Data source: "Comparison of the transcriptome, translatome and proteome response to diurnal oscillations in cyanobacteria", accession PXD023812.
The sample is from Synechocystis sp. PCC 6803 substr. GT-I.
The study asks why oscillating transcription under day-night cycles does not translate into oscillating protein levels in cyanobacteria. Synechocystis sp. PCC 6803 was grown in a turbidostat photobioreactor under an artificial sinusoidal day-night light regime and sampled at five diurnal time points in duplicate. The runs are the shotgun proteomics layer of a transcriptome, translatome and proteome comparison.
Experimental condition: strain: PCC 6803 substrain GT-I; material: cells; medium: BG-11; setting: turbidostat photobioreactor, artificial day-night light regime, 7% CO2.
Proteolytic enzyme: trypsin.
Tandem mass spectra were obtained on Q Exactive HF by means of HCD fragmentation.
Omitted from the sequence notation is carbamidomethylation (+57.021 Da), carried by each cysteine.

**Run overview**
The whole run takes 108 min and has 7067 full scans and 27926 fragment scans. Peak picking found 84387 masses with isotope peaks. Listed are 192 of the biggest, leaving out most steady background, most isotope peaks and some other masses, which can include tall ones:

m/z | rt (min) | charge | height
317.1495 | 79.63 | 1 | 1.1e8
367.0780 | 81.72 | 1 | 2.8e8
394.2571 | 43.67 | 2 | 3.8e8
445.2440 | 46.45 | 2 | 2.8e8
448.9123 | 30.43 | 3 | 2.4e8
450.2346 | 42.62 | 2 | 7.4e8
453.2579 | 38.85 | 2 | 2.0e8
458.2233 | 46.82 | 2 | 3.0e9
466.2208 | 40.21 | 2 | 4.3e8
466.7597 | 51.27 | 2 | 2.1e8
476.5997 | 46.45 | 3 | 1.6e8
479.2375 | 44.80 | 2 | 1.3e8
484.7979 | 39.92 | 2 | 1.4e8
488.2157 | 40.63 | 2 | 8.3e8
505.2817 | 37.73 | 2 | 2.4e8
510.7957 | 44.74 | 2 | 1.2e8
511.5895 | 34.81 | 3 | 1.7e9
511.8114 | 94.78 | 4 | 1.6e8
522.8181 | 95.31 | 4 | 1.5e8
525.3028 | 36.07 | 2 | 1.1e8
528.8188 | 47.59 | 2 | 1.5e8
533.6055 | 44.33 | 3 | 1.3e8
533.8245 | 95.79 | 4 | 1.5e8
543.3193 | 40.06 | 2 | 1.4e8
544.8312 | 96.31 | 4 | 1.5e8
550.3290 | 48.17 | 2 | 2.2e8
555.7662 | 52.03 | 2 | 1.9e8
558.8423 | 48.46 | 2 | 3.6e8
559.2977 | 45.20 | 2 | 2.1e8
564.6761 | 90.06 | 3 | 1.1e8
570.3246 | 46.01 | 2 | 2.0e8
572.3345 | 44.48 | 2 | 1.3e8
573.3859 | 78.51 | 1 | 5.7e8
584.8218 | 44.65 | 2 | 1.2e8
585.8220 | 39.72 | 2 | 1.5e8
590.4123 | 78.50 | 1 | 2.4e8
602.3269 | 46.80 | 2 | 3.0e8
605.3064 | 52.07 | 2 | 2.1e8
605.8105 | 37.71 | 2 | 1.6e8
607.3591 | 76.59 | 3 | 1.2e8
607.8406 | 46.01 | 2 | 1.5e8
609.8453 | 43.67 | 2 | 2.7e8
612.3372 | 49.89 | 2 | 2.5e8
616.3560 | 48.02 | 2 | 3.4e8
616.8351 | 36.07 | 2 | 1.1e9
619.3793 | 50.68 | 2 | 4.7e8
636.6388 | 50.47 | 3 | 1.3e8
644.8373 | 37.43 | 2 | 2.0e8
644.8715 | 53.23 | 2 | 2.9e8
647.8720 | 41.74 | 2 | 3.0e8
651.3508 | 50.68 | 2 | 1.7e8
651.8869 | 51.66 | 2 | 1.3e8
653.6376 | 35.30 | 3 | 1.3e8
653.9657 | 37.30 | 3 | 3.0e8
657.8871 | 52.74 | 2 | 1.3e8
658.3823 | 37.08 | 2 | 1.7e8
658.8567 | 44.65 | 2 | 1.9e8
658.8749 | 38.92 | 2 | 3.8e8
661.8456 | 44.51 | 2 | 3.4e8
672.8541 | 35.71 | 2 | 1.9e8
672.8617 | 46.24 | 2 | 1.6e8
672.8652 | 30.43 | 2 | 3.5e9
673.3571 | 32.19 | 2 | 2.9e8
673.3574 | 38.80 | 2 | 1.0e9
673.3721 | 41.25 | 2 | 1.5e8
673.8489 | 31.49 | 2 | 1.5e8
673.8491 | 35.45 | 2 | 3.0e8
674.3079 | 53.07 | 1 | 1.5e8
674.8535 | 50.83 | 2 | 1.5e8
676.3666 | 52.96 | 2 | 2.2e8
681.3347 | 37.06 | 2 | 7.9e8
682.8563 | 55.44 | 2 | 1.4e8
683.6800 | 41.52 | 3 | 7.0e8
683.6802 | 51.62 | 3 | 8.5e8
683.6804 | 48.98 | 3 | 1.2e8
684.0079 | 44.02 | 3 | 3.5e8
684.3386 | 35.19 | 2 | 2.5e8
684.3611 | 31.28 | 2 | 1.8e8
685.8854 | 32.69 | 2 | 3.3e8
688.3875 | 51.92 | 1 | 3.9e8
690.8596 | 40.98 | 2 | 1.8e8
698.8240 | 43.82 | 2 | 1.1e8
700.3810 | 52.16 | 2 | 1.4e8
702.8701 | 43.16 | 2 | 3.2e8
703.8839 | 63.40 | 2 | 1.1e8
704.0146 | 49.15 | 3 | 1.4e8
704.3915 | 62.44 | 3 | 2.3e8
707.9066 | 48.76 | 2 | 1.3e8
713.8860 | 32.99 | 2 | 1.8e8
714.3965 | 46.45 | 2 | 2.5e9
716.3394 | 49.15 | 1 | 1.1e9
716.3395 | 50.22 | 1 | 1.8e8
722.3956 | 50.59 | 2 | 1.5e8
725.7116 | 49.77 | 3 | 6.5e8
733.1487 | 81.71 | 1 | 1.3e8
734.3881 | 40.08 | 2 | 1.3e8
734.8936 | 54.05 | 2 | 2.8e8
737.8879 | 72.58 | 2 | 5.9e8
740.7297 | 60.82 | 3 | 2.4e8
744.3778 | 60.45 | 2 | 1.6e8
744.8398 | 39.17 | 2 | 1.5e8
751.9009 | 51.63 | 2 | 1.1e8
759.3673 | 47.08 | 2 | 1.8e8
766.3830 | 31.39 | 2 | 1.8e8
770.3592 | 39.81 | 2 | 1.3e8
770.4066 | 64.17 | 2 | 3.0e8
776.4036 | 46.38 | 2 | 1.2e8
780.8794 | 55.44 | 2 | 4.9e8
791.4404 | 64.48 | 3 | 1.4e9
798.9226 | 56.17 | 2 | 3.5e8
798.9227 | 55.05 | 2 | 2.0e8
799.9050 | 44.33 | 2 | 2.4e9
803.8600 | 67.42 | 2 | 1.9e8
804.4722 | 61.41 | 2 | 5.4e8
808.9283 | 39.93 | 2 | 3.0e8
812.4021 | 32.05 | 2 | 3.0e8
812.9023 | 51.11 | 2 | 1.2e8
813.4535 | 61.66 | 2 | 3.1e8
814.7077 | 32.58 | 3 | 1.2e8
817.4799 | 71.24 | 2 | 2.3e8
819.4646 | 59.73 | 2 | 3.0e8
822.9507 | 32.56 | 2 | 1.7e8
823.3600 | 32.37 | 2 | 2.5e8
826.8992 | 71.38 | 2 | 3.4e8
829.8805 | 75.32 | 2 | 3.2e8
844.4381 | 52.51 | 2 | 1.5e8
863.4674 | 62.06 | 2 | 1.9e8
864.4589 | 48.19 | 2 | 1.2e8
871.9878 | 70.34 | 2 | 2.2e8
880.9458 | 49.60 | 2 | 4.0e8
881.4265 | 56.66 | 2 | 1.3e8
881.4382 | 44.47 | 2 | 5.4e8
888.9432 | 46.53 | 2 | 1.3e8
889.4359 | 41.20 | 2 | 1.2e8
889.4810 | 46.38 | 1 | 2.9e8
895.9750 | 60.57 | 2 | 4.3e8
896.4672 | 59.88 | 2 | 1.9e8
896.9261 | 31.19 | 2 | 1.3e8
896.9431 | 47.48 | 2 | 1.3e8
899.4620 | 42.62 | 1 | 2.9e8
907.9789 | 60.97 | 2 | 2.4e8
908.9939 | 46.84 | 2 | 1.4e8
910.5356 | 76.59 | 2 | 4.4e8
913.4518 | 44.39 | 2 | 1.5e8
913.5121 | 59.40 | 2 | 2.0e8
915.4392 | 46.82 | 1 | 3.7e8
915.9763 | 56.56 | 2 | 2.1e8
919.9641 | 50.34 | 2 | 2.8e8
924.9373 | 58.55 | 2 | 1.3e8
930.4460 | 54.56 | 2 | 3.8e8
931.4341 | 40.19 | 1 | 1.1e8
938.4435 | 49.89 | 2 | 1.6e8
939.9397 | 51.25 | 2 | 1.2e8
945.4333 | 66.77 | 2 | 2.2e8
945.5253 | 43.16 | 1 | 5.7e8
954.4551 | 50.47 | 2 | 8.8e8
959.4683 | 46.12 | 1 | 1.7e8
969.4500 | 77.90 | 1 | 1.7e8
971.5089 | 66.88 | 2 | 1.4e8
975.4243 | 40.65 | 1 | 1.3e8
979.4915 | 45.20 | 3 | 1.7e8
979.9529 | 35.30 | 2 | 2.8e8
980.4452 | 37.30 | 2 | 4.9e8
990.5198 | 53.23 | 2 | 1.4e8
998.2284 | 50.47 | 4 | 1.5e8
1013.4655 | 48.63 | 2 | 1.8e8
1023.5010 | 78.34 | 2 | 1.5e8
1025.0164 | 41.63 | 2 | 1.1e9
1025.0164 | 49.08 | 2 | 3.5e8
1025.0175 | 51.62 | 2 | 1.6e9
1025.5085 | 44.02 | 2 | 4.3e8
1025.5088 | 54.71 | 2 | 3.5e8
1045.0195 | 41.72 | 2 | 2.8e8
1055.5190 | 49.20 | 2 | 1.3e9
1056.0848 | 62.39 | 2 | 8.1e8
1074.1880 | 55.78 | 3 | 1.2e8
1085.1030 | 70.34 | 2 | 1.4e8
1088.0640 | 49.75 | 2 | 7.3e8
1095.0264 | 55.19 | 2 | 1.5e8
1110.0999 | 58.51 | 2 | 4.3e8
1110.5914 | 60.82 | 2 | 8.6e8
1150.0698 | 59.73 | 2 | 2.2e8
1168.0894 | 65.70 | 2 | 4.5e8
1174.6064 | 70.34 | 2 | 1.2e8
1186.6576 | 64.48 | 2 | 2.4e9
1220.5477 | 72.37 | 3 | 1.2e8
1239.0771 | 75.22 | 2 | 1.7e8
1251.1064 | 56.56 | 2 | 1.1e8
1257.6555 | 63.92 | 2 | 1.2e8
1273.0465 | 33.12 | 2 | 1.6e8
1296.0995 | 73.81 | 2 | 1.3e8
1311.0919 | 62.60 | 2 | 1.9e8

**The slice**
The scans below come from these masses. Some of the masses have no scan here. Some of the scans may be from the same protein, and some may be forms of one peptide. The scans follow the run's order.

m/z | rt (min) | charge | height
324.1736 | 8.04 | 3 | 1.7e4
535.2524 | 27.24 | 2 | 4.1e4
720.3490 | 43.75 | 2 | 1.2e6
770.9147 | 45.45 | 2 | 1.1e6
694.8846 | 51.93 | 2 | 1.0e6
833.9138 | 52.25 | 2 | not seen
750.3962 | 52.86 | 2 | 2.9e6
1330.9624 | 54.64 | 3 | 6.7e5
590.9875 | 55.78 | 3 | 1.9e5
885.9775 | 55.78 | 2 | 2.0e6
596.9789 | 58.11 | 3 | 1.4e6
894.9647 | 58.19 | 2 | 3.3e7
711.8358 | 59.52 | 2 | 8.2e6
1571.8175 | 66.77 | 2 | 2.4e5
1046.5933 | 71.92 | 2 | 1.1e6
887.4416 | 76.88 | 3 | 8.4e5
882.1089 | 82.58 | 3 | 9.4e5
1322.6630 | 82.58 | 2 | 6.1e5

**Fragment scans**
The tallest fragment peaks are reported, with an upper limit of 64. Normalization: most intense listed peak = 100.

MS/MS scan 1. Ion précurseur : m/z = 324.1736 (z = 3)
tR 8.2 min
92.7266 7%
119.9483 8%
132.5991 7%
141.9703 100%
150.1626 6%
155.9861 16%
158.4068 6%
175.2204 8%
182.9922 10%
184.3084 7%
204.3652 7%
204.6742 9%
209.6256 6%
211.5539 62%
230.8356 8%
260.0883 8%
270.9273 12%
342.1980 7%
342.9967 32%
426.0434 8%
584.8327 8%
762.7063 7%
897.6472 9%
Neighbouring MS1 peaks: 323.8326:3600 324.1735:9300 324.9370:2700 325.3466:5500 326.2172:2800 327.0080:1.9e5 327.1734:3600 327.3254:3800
Peak assignments: none
Top hit: unknown

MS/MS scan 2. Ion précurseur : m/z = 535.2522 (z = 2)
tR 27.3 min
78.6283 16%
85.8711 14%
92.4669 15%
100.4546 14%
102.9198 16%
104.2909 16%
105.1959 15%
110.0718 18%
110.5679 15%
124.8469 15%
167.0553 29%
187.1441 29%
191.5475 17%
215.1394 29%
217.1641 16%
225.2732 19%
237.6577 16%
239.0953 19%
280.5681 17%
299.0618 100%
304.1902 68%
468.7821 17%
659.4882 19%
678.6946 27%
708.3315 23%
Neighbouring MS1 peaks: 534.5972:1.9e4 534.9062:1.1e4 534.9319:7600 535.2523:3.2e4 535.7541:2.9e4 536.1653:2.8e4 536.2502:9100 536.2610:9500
Peak assignments: y7 708.3315, b2 +TI 215.1394, a2 187.1441, imm(H) 110.0718
Top hit: TIM[+15.9949]PDGSVHP
Estimated probability: 0.60
Protein: Sll1446 protein (sll1446, P74206), if the peptide is right

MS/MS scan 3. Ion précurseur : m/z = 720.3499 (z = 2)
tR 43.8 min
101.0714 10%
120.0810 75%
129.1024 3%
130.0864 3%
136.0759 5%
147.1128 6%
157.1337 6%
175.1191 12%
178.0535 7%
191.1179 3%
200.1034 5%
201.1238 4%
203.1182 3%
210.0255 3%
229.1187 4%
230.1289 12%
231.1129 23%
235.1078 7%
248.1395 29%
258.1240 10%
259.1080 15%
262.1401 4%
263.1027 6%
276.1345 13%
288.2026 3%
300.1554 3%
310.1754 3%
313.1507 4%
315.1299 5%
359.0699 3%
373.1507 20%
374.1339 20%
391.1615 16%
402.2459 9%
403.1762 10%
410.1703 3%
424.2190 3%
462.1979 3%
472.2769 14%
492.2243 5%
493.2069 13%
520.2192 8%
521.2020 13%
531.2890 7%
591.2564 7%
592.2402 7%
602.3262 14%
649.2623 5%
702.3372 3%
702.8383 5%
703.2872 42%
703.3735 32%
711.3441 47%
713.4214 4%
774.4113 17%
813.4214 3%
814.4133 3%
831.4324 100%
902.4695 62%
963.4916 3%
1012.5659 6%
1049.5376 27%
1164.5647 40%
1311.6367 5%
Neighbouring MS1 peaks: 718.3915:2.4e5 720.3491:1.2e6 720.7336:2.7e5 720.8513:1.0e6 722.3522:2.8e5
Peak assignments: y1 +R 175.1191, y2 +L 288.2026, y3 +N 402.2459, y4 +E 531.2890, y5 +A 602.3262, y6 +T 703.3735, y7 +A 774.4113, y8 +G 831.4324, y9 +A 902.4695, y10 +F 1049.5376, y11 +D 1164.5647, y12 +F 1311.6367, b2 +QF 276.1345, b3 +D 391.1615, y8-18 813.4214, y8-17 814.4133, b2-18 258.1240, b2-17 259.1080, b3-18 373.1507, b3-17 374.1339, b4-18 520.2192, b4-17 521.2020, b5-18 591.2564, b5-17 592.2402, b6-17 649.2623, a1 101.0714, a2 248.1395, precursor-18(2+) 711.3441, int. AGA 200.1034, int. FD-28 235.1078, int. FD 263.1027, int. AEN 315.1299, int. FDF 410.1703, imm(F) 120.0810
Top hit: QFDFAGATAENLR
Estimated probability: 0.99
Protein: Histidinol dehydrogenase (hisD, P73058)

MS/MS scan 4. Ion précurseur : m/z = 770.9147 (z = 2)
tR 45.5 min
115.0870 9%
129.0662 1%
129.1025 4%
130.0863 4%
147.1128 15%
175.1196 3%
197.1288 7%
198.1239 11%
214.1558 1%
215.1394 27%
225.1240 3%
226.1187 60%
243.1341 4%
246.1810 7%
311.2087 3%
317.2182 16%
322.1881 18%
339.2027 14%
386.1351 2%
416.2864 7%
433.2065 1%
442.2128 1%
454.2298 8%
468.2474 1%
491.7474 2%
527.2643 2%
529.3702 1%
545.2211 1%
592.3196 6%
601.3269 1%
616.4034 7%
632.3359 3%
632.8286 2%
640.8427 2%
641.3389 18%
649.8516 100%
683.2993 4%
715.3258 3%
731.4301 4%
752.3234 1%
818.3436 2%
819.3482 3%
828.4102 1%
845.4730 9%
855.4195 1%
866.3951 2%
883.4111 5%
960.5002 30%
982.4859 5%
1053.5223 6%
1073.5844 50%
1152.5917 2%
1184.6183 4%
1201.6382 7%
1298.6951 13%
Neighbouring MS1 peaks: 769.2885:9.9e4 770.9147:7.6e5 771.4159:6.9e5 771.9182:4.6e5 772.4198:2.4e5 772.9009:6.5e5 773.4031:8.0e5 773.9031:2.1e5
Peak assignments: y1 +K 147.1128, y2 +V 246.1810, y3 +A 317.2182, y4 +V 416.2864, y5 +L 529.3702, y6 +S 616.4034, y7 +D 731.4301, y8 +N 845.4730, y9 +D 960.5002, y10 +I 1073.5844, y11 +Q 1201.6382, y11(2+) 601.3269, y12 +P 1298.6951, y12(2+) 649.8516, b2 +EI 243.1341, b4 +PQ 468.2474, y1-18 129.1025, y1-17 130.0863, y11-17 1184.6183, y11-18(2+) 592.3196, y12-18(2+) 640.8427, y12-17(2+) 641.3389, b2-18 225.1240, a2 215.1394, int. PQ-28 198.1239, int. PQ 226.1187, int. IPQ 339.2027, int. PQID 454.2298, int. PQIDND 683.2993
Top hit: EIPQIDNDSLVAVK
Estimated probability: 0.99
Protein: Protein translocase subunit SecD (secD, Q55610)

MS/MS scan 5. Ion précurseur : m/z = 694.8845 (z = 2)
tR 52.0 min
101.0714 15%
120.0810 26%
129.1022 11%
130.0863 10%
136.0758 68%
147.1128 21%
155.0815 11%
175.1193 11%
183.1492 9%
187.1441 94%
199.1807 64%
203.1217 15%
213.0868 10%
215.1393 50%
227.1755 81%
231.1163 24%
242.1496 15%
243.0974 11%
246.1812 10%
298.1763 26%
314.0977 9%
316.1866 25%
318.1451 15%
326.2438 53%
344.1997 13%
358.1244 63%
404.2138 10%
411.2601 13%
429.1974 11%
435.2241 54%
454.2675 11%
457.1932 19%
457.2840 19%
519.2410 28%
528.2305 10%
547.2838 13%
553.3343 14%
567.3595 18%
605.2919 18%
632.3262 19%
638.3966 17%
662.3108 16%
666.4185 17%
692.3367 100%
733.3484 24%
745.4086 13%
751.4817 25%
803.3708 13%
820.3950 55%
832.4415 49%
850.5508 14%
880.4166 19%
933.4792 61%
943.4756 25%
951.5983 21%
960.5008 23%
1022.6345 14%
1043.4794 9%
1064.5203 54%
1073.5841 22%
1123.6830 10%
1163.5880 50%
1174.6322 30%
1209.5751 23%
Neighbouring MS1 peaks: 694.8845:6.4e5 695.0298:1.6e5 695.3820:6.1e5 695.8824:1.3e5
Peak assignments: y1 +K 147.1128, y3 +QE 404.2138, y4 +D 519.2410, y5 +I 632.3262, y6 +L 745.4086, y7 +S 832.4415, y8 +Q 960.5008, y9 +L 1073.5841, y10 +T 1174.6322, b2 +TL 215.1393, b3 +T 316.1866, y1-18 129.1022, y1-17 130.0863, y8-17 943.4756, b3-18 298.1763, b4-18 411.2601, a2 187.1441, imm(Q) 101.0714
Top hit: TLTLQSLIDQEK
Estimated probability: 0.99
Protein: Sll1174 protein (sll1174, P74190)
Probably mixed in: LIVMIQPSFGER [z=2] - y1 175.1193, b2 227.1755, b3 326.2438, b4 457.2840, y6 692.3367, y7 820.3950, y8 933.4792, y9 1064.5203, y10 1163.5880

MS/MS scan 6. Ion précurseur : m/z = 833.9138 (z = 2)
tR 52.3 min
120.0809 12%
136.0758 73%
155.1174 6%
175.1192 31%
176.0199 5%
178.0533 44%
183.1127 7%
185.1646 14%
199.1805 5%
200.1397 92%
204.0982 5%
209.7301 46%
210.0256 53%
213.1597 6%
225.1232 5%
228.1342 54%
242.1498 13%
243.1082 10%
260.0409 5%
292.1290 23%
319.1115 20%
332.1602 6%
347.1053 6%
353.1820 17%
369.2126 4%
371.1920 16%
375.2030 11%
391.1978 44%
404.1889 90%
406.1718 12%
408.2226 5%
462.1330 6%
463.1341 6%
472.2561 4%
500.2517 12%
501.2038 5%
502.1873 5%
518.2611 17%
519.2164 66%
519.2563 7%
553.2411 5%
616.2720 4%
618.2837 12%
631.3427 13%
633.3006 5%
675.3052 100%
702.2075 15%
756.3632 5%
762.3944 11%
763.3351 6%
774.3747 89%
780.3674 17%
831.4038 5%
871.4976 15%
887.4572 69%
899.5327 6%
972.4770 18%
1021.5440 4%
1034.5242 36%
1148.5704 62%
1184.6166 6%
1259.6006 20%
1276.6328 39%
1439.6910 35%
Peak assignments: y1 +R 175.1192, y4 +GGD 404.1889, y5 +N[+0.9840] 519.2164, y6 +V 618.2837, y7 +G 675.3052, y8 +V 774.3747, y9 +I 887.4572, y10 +F 1034.5242, y11 +N 1148.5704, y12 +Q 1276.6328, y13 +Y 1439.6910, b2 +NL 228.1342, b3 +Y 391.1978, b4 +Q 519.2563, b5 +N 633.3006, b6 +F 780.3674, y5-18 501.2038, y5-17 502.1873, y8-18 756.3632, y12-17 1259.6006, b5-17 616.2720, b6-17 763.3351, a2 200.1397, int. IV-28 185.1646, int. IV 213.1597, int. QN 243.1082, int. YQ 292.1290, int. VGVN[+0.9840] 371.1920, int. NFI 375.2030, int. YQN 406.1718, int. YQNF 553.2411, imm(F) 120.0809, imm(Y) 136.0758
Top hit: NLYQNFIVGVN[+0.9840]GGDR
Estimated probability: 0.99
Protein: Slr0689 protein (slr0689, P72961)

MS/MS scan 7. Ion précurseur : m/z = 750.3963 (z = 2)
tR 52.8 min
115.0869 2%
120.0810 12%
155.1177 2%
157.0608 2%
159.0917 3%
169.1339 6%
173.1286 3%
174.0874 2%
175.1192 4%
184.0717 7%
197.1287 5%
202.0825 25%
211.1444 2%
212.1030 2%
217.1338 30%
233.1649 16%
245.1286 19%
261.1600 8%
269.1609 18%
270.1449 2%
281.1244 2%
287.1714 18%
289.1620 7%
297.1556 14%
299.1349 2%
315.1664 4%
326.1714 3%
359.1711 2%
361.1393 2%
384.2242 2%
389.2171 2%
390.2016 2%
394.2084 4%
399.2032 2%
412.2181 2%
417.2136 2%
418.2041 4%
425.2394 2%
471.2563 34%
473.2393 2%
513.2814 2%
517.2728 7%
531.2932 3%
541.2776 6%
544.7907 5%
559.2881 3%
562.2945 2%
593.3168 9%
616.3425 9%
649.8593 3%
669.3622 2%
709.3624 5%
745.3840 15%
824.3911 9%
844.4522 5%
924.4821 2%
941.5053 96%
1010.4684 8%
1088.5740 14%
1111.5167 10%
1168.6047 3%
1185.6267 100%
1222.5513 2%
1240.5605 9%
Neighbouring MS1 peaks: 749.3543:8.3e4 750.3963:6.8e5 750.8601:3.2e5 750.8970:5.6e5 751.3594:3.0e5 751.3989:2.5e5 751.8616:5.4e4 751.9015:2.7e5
Peak assignments: y1 +R 175.1192, y2 +N 289.1620, y3 +E 418.2041, y4 +V 517.2728, y5 +V 616.3425, y6 +E 745.3840, y7 +V 844.4522, y8 +P 941.5053, y8(2+) 471.2563, y9 +F 1088.5740, y9(2+) 544.7907, y10 +P 1185.6267, y10(2+) 593.3168, y11(2+) +L 649.8593, b3 +GGS 202.0825, b4 +L 315.1664, b5 +P 412.2181, b6 +F 559.2881, y8-17 924.4821, y10-17 1168.6047, b3-18 184.0717, b4-18 297.1556, b5-18 394.2084, b6-18 541.2776, a3 174.0874, a4 287.1714, a5 384.2242, a6 531.2932, int. PV-28 169.1339, int. PV 197.1287, int. LP 211.1444, int. PF-28 217.1338, int. PF 245.1286, int. PVE 326.1714, int. PVEV 425.2394, int. FPVE 473.2393, int. PFPVEV 669.3622, imm(F) 120.0810
Top hit: GGSLPFPVEVVENR
Estimated probability: 0.99
Protein: Protein translocase subunit SecD (secD, Q55610)
Probably mixed in: FLETWDFTNATR [z=2] - b2 261.1600, b3 390.2016, y5 562.2945, y6 709.3624, y7 824.3911, y8 1010.4684, y9 1111.5167, y10 1240.5605

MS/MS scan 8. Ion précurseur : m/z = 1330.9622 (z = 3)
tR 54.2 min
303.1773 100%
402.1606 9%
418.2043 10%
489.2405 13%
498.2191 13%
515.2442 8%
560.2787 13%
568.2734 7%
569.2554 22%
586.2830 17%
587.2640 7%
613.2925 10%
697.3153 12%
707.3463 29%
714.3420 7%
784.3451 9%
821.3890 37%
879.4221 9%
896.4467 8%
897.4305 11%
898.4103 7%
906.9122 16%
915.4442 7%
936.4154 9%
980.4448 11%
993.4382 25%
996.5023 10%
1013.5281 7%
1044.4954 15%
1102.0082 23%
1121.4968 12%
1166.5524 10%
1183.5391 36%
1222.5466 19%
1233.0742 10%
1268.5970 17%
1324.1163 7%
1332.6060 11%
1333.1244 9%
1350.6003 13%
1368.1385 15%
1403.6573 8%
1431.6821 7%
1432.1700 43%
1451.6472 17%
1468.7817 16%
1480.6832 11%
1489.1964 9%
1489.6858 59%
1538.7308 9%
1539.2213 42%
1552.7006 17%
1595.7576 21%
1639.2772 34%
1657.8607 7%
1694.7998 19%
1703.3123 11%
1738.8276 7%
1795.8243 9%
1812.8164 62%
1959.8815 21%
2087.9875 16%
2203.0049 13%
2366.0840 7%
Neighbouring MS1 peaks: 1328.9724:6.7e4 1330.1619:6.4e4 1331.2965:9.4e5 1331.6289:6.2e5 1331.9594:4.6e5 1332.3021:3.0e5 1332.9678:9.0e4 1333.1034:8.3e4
Peak assignments: none
Top hit: unidentified

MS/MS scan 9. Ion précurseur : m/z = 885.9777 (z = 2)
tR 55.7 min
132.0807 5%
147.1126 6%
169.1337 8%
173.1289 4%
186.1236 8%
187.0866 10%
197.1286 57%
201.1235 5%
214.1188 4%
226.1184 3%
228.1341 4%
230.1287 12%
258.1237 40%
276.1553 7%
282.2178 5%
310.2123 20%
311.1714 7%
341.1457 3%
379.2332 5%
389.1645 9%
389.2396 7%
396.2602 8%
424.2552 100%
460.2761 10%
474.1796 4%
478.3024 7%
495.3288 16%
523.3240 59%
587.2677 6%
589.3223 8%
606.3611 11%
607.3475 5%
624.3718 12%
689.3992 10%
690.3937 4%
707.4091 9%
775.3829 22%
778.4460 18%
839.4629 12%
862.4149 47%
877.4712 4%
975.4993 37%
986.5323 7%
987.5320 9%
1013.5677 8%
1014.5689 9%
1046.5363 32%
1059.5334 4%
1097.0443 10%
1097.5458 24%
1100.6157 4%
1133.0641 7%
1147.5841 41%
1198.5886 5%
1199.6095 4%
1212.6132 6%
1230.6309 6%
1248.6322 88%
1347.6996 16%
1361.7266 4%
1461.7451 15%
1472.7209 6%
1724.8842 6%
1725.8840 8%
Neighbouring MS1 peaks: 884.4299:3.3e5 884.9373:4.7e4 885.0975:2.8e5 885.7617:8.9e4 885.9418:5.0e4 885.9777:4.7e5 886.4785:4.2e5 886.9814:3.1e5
Peak assignments: y1 +K 147.1126, y2 +E 276.1553, y3 +L 389.2396, y4 +A 460.2761, y5 +E 589.3223, y7 +GE 775.3829, y8 +S 862.4149, y9 +I 975.4993, y10 +A 1046.5363, y11 +T 1147.5841, y12 +T 1248.6322, y13 +V 1347.6996, y14 +N 1461.7451, b2 +[+26.0157]-LG 197.1286, b3 +I 310.2123, b4 +N 424.2552, b5 +V 523.3240, b6 +T 624.3718, y12-18 1230.6309, b6-18 606.3611, b6-17 607.3475, b7-18 707.4091, b8-18 778.4460, a2 169.1337, a3 282.2178, a4 396.2602, a5 495.3288, precursor-17(2+) 877.4712, int. VT-28 173.1289, int. NV-28 186.1236, int. VT 201.1235, int. NV 214.1188, int. IN 228.1341
Top hit: [+26.0157]-LGINVTTAISGEEALEK
Estimated probability: 0.90
Protein: CheY subfamily (sll0039, Q55447)

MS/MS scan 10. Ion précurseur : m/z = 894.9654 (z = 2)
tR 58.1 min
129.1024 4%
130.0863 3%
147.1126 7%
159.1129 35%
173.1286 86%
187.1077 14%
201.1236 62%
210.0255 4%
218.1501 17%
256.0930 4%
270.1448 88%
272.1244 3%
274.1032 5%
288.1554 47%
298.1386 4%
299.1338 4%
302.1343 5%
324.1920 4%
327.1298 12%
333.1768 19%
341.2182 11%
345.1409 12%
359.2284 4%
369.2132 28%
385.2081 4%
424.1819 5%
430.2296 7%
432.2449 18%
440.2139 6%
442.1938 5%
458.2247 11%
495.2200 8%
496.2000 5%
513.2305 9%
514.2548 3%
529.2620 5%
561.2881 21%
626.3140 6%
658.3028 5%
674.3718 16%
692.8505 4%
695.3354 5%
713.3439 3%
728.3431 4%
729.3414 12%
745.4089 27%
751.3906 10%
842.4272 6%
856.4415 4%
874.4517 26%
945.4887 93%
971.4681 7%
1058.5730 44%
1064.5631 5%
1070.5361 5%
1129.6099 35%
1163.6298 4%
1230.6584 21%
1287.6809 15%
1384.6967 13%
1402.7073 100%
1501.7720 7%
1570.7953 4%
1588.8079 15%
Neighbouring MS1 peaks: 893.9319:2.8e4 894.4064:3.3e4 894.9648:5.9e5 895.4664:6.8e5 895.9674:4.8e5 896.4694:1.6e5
Peak assignments: y1 +K 147.1126, y2 +A 218.1501, y3 +D 333.1768, y4 +V 432.2449, y5 +E 561.2881, y6 +L 674.3718, y7 +A 745.4089, y8 +E 874.4517, y9 +A 945.4887, y10 +I 1058.5730, y11 +A 1129.6099, y12 +T 1230.6584, y13 +G 1287.6809, y14 +N[+0.9840] 1402.7073, y15 +V 1501.7720, y15(2+) 751.3906, y16 +S 1588.8079, b2 +SI 201.1236, b3 +S 288.1554, y1-18 129.1024, y1-17 130.0863, y8-18 856.4415, y14-18 1384.6967, y14-18(2+) 692.8505, y16-18 1570.7953, b3-18 270.1448, b4-18 369.2132, b8-18 713.3439, a2 173.1286, int. SV-28 159.1129, int. SV 187.1077, int. N[+0.9840]GT-18 256.0930, int. VN[+0.9840]G 272.1244, int. N[+0.9840]GT 274.1032, int. SVN[+0.9840] 302.1343, int. N[+0.9840]GTA 345.1409, int. AIAE 385.2081
Top hit: SISVN[+0.9840]GTAIAEALEVDAK
Estimated probability: 0.99
Protein: Large ribosomal subunit protein bL21 (rplU, P74266)

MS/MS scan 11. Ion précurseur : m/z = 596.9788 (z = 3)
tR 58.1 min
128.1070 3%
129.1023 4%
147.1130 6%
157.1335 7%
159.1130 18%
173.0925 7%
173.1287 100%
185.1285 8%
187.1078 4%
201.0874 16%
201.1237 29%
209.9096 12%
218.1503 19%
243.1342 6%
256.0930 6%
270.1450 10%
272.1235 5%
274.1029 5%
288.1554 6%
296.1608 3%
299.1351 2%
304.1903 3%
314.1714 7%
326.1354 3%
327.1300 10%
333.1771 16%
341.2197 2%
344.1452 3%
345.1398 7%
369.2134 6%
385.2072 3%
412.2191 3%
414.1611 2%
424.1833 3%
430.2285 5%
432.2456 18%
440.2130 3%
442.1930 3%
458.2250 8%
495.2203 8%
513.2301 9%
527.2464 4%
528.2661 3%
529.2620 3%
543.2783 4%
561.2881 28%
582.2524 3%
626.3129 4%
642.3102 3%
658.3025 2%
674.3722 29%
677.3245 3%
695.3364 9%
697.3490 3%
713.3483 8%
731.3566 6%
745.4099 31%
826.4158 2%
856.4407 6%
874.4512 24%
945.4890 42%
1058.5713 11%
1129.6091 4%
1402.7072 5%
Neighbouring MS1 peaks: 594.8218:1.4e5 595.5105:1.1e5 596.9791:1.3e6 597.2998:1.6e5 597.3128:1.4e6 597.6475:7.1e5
The same neutral mass as scan 10, at another charge and at about the same time. Recurring here: scan 10's y5, y6, y7, y8, y9, y10, y11 and y14.
Peak assignments: y1 +K 147.1130, y2 +A 218.1503, y3 +D 333.1771, y4 +V 432.2456, y5 +E 561.2881, y6 +L 674.3722, y7 +A 745.4099, y8 +E 874.4512, y9 +A 945.4890, y10 +I 1058.5713, y11 +A 1129.6091, y14 +N[+0.9840]GT 1402.7072, b2 +SI 201.1237, b3 +S 288.1554, b8 731.3566, y1-18 129.1023, y5-18 543.2783, y8-18 856.4407, b3-18 270.1450, b4-18 369.2134, b7-18 642.3102, b8-18 713.3483, a2 173.1287, int. AI-28 157.1335, int. SV-28 159.1130, int. TA 173.0925, int. AI 185.1285, int. SV 187.1078, int. AE 201.0874, int. LE 243.1342, int. N[+0.9840]GT-18 256.0930, int. VN[+0.9840]G 272.1235, int. N[+0.9840]GT 274.1029, int. IAE-18 296.1608, int. IAE 314.1714, int. EVD-18 326.1354, int. EVD 344.1452, int. N[+0.9840]GTA 345.1398, int. AIAE 385.2072
Top hit: SISVN[+0.9840]GTAIAEALEVDAK
Estimated probability: 0.95
Protein: Large ribosomal subunit protein bL21 (rplU, P74266)

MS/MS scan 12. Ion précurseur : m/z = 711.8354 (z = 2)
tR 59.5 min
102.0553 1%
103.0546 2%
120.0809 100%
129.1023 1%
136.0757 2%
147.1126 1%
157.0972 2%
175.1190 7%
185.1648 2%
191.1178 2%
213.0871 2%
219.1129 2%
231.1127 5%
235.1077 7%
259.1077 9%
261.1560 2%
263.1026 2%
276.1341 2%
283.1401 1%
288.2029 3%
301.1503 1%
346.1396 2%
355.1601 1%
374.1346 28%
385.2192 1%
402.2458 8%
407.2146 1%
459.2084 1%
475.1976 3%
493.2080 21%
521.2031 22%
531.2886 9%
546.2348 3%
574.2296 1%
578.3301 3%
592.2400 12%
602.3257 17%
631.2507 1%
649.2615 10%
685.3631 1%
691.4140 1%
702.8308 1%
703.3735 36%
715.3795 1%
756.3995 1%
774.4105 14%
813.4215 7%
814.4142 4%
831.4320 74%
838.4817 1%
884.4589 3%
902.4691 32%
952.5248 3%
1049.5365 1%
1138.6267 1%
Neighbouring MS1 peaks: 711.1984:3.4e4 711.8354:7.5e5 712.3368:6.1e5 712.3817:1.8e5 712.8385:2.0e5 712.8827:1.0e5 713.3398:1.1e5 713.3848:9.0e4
Compared with scan 3, this peptide measures about 17.03 Da lighter. Recurring here: that scan's y3, y4, y5, y6, y7, y8, y9 and y10. Shifted by that mass: scan 3's b2 to 259.1077, b3 to 374.1346.
Peak assignments: y1 +R 175.1190, y2 +L 288.2029, y3 +N 402.2458, y4 +E 531.2886, y5 +A 602.3257, y6 +T 703.3735, y7 +A 774.4105, y8 +G 831.4320, y9 +A 902.4691, y10 +F 1049.5365, b2 +[-17.0265]-QF 259.1077, b3 +D 374.1346, b4 +F 521.2031, b5 +A 592.2400, b6 +G 649.2615, y3-17 385.2192, y6-18 685.3631, y7-18 756.3995, y8-18 813.4215, y8-18(2+) 407.2146, y9-18 884.4589, b5-18 574.2296, b6-18 631.2507, a2 231.1127, a3 346.1396, a4 493.2080, precursor-18(2+) 702.8308, int. FA-28 191.1178, int. FA 219.1129, int. FD-28 235.1077, int. FD 263.1026, int. FAG 276.1341, int. AGAT 301.1503, imm(E) 102.0553, imm(F) 120.0809
Top hit: [-17.0265]-QFDFAGATAENLR
Estimated probability: 0.99
Protein: Histidinol dehydrogenase (hisD, P73058)
Probably mixed in: VGESVNFLGFLNK [z=2] - y1 147.1126, b2 157.0972, y2 261.1560, y5 578.3301, y6 691.4140, y7 838.4817, y8 952.5248, y10 1138.6267

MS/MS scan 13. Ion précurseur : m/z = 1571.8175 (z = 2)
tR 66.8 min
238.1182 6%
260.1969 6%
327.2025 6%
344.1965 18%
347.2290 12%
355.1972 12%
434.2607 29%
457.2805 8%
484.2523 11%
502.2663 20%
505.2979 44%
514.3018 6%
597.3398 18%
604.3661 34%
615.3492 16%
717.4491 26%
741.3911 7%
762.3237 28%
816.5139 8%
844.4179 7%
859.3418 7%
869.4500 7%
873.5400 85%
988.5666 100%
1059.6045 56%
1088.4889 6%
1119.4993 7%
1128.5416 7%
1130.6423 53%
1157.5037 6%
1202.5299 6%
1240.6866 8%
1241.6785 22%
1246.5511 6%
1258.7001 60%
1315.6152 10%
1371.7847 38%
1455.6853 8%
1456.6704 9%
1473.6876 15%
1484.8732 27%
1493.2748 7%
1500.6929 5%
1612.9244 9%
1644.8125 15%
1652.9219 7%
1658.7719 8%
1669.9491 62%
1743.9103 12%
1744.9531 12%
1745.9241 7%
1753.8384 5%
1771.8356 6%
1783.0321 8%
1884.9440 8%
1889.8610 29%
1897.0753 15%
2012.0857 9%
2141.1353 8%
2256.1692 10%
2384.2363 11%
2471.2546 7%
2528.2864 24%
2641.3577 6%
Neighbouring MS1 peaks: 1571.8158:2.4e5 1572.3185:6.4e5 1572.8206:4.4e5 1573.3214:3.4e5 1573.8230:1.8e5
Peak assignments: y2 +LK 260.1969, y3 +S 347.2290, y4 +S 434.2607, y5 +A 505.2979, y6 +V 604.3661, y7 +I 717.4491, y8 +V 816.5139, y9 +G 873.5400, y10 +N[+0.9840] 988.5666, y11 +A 1059.6045, y12 +A 1130.6423, y13 +Q 1258.7001, y14 +I 1371.7847, y15 +L 1484.8732, y16 +Q 1612.9244, y17 +G 1669.9491, y18 +I 1783.0321, y19 +N 1897.0753, y20 +D 2012.0857, y21 +E 2141.1353, y22 +D 2256.1692, y24 +GA 2384.2363, y25 +S 2471.2546, y26 +G 2528.2864, y27 +I 2641.3577, b4 355.1972, b5 +F 502.2663, b6 +I 615.3492, b13 1246.5511, b15 +NI 1473.6876, b17 +GQ 1658.7719, b18 +L 1771.8356, b19 +I 1884.9440, y13-18 1240.6866, y13-17 1241.6785, y17-17 1652.9219, b3-18 238.1182, b5-18 484.2523, b6-18 597.3398, b8-18 741.3911, b10-18 869.4500, b15-18 1455.6853, b15-17 1456.6704, b18-18 1753.8384, a4 327.2025, int. PVF 344.1965, int. PVFI 457.2805, int. PVFIG 514.3018
Top hit: GTPVFIGSGADEDNIGQLIQAAN[+0.9840]GVIVASSLK
Estimated probability: 0.99
Protein: Photosystem I biogenesis protein BtpA (btpA, P72966)

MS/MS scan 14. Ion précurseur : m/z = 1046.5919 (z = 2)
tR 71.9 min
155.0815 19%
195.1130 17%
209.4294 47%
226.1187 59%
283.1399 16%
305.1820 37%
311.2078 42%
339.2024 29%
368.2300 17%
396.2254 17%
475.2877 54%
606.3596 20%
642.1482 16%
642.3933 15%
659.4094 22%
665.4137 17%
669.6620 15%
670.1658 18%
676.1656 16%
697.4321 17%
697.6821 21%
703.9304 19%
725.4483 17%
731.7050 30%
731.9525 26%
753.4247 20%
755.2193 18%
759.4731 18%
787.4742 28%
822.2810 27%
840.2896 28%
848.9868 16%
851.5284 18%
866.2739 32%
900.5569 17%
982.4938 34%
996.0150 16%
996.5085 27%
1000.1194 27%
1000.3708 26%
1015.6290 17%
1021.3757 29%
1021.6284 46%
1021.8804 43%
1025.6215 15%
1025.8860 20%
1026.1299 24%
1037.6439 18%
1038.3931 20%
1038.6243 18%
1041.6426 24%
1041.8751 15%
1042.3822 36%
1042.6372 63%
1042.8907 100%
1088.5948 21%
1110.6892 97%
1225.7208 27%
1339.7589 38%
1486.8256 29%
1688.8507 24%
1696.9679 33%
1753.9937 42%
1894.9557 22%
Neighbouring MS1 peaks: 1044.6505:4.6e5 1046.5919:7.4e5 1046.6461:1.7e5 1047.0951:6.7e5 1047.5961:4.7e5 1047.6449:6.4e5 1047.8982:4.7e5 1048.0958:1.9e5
Peak assignments: y3 +GTK 305.1820, y5 +GI 475.2877, y7 +AI 659.4094, y8 +Q 787.4742, y9 +L 900.5569, y11 +PL 1110.6892, y12 +D 1225.7208, y13 +N 1339.7589, y14 +F 1486.8256, y16 +PL 1696.9679, y16(2+) 848.9868, y17 +G 1753.9937, b2 +PG 155.0815, b3 +A 226.1187, b4 +I 339.2024, b5 +G 396.2254, b7 +PL 606.3596, b8 +F 753.4247, b10 +ND 982.4938, a4 311.2078, a5 368.2300
Top hit: PGAIGPLFNDPLLQAIGIGTK
Estimated probability: 0.99
Protein: Slr0689 protein (slr0689, P72961)

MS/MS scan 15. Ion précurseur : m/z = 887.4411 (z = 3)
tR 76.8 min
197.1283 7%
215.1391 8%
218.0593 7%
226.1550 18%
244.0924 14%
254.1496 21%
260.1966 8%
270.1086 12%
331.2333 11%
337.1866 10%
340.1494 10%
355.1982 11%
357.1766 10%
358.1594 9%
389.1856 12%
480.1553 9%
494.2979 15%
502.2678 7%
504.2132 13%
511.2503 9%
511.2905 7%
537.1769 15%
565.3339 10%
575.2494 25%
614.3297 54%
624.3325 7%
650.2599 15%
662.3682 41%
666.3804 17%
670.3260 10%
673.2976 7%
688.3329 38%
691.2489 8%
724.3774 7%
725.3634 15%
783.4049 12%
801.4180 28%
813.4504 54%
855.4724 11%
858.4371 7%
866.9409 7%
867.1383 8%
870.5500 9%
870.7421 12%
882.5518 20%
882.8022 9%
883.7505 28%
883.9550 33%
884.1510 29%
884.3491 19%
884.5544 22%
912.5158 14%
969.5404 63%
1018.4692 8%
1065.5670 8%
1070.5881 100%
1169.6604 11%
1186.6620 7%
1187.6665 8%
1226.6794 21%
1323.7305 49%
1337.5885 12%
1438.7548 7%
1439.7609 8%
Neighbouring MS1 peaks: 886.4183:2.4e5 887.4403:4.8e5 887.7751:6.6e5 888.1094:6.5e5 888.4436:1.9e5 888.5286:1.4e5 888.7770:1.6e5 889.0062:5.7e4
Peak assignments: y2 +LK 260.1966, y3 +A 331.2333, y4 +Y 494.2979, y5 +A 565.3339, y6 +T 666.3804, y7 +F 813.4504, y8 +V 912.5158, y9 +G 969.5404, y10 +T 1070.5881, y11 +V 1169.6604, y12 +G 1226.6794, y13 +P 1323.7305, y13(2+) 662.3682, y14 +D 1438.7548, b3 +DAG 244.0924, b4 +L 357.1766, b5 +M[+15.9949] 504.2132, b6 +A 575.2494, b7 +L 688.3329, b8 +L 801.4180, b9 +G 858.4371, b10 +C 1018.4692, b13 +GFD 1337.5885, b6-64 511.2503, b7-64 624.3325, b7-18 670.3260, b8-18 783.4049, int. GC 218.0593, int. PGV 254.1496, int. DPG 270.1086, int. PGVT 355.1982, int. AGLM[+15.9949] 389.1856, int. CGFD 480.1553, int. PGVTGV 511.2905, y14+i 1439.7609
Top hit: DAGLM[+15.9949]ALLGCGFDPGVTGVFTAYALK
Estimated probability: 0.99
Protein: Carboxyaminopropylagmatine dehydrogenase (slr0049, Q55131)

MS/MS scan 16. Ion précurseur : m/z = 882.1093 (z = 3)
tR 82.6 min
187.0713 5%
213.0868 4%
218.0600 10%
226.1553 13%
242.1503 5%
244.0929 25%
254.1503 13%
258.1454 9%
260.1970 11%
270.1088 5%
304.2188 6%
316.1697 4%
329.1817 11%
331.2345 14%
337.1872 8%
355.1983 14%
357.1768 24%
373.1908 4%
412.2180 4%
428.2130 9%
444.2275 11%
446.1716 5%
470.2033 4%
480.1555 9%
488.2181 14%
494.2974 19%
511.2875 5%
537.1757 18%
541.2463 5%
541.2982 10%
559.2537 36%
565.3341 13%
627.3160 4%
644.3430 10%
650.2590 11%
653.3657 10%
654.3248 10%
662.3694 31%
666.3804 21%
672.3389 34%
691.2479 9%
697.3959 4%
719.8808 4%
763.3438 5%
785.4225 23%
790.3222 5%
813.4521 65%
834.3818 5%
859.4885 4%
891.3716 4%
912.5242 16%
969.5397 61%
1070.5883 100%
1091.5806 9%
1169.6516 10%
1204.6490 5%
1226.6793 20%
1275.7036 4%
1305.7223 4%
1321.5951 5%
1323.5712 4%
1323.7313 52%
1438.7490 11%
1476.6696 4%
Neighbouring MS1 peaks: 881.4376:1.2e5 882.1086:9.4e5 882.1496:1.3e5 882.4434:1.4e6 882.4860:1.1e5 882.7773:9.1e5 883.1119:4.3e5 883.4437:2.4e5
Relative to scan 15, the neutral mass is about 16.00 Da lighter. Recurring here: that scan's y8, y9, y10, y11, y12, y13, y13(2+) and y14. Moved by the same mass: scan 15's b5 to 488.2181, b6 to 559.2537, b7 to 672.3389, b8 to 785.4225, b13 to 1321.5951.
Peak assignments: y2 +LK 260.1970, y3 +A 331.2345, y4 +Y 494.2974, y5 +A 565.3341, y6 +T 666.3804, y7 +F 813.4521, y8 +V 912.5242, y9 +G 969.5397, y10 +T 1070.5883, y11 +V 1169.6516, y12 +G 1226.6793, y13 +P 1323.7313, y13(2+) 662.3694, y14 +D 1438.7490, y14(2+) 719.8808, b2 +DA 187.0713, b3 +G 244.0929, b4 +L 357.1768, b5 +M 488.2181, b6 +A 559.2537, b7 +L 672.3389, b8 +L 785.4225, b13 1321.5951, y13-18 1305.7223, y13-18(2+) 653.3657, b5-18 470.2033, b6-18 541.2463, b7-18 654.3248, a4 329.1817, a7 644.3430, int. DP 213.0868, int. GC 218.0600, int. AGL 242.1503, int. PGV 254.1503, int. GVT 258.1454, int. DPG 270.1088, int. LMA 316.1697, int. PGVT 355.1983, int. AGLM 373.1908, int. PGVTG 412.2180, int. LLGC 444.2275, int. CGFD 480.1555, int. PGVTGV 511.2875
Top hit: DAGLMALLGCGFDPGVTGVFTAYALK
Estimated probability: 0.99
Protein: Carboxyaminopropylagmatine dehydrogenase (slr0049, Q55131)

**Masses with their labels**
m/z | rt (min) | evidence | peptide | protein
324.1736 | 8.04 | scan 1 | unknown | -
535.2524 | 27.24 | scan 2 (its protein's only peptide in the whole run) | TIM[+15.9949]PDGSVHP (uncertain) | Sll1446 protein (P74206), if the peptide is right (rests on one peptide)
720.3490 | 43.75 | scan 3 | QFDFAGATAENLR | hisD
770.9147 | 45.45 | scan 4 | EIPQIDNDSLVAVK | secD
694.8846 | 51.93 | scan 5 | TLTLQSLIDQEK | Sll1174 protein (P74190)
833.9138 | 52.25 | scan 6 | NLYQNFIVGVN[+0.9840]GGDR | Slr0689 protein (P72961)
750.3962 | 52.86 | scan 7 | GGSLPFPVEVVENR | secD
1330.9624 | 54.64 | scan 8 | unknown | -
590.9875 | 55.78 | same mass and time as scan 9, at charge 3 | [+26.0157]-LGINVTTAISGEEALEK | CheY subfamily (Q55447)
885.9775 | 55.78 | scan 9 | [+26.0157]-LGINVTTAISGEEALEK | CheY subfamily (Q55447)
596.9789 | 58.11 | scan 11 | SISVN[+0.9840]GTAIAEALEVDAK | rplU
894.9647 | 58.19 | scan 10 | SISVN[+0.9840]GTAIAEALEVDAK | rplU
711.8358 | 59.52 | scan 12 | [-17.0265]-QFDFAGATAENLR | hisD
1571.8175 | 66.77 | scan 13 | GTPVFIGSGADEDNIGQLIQAAN[+0.9840]GVIVASSLK | btpA
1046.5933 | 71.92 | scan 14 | PGAIGPLFNDPLLQAIGIGTK | Slr0689 protein (P72961)
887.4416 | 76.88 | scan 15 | DAGLM[+15.9949]ALLGCGFDPGVTGVFTAYALK | slr0049
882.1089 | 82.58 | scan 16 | DAGLMALLGCGFDPGVTGVFTAYALK | slr0049
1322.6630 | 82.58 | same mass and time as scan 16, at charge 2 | DAGLMALLGCGFDPGVTGVFTAYALK | slr0049

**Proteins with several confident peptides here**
- Scans 4 and 7: 2 peptides of Protein translocase subunit SecD (secD, Q55610). These scans cover residues 48-61 and 270-283 of its 472 residues.
- Scans 6 and 14: 2 peptides of Slr0689 protein (slr0689, P72961). These scans cover residues 165-179 and 200-220 of its 398 residues.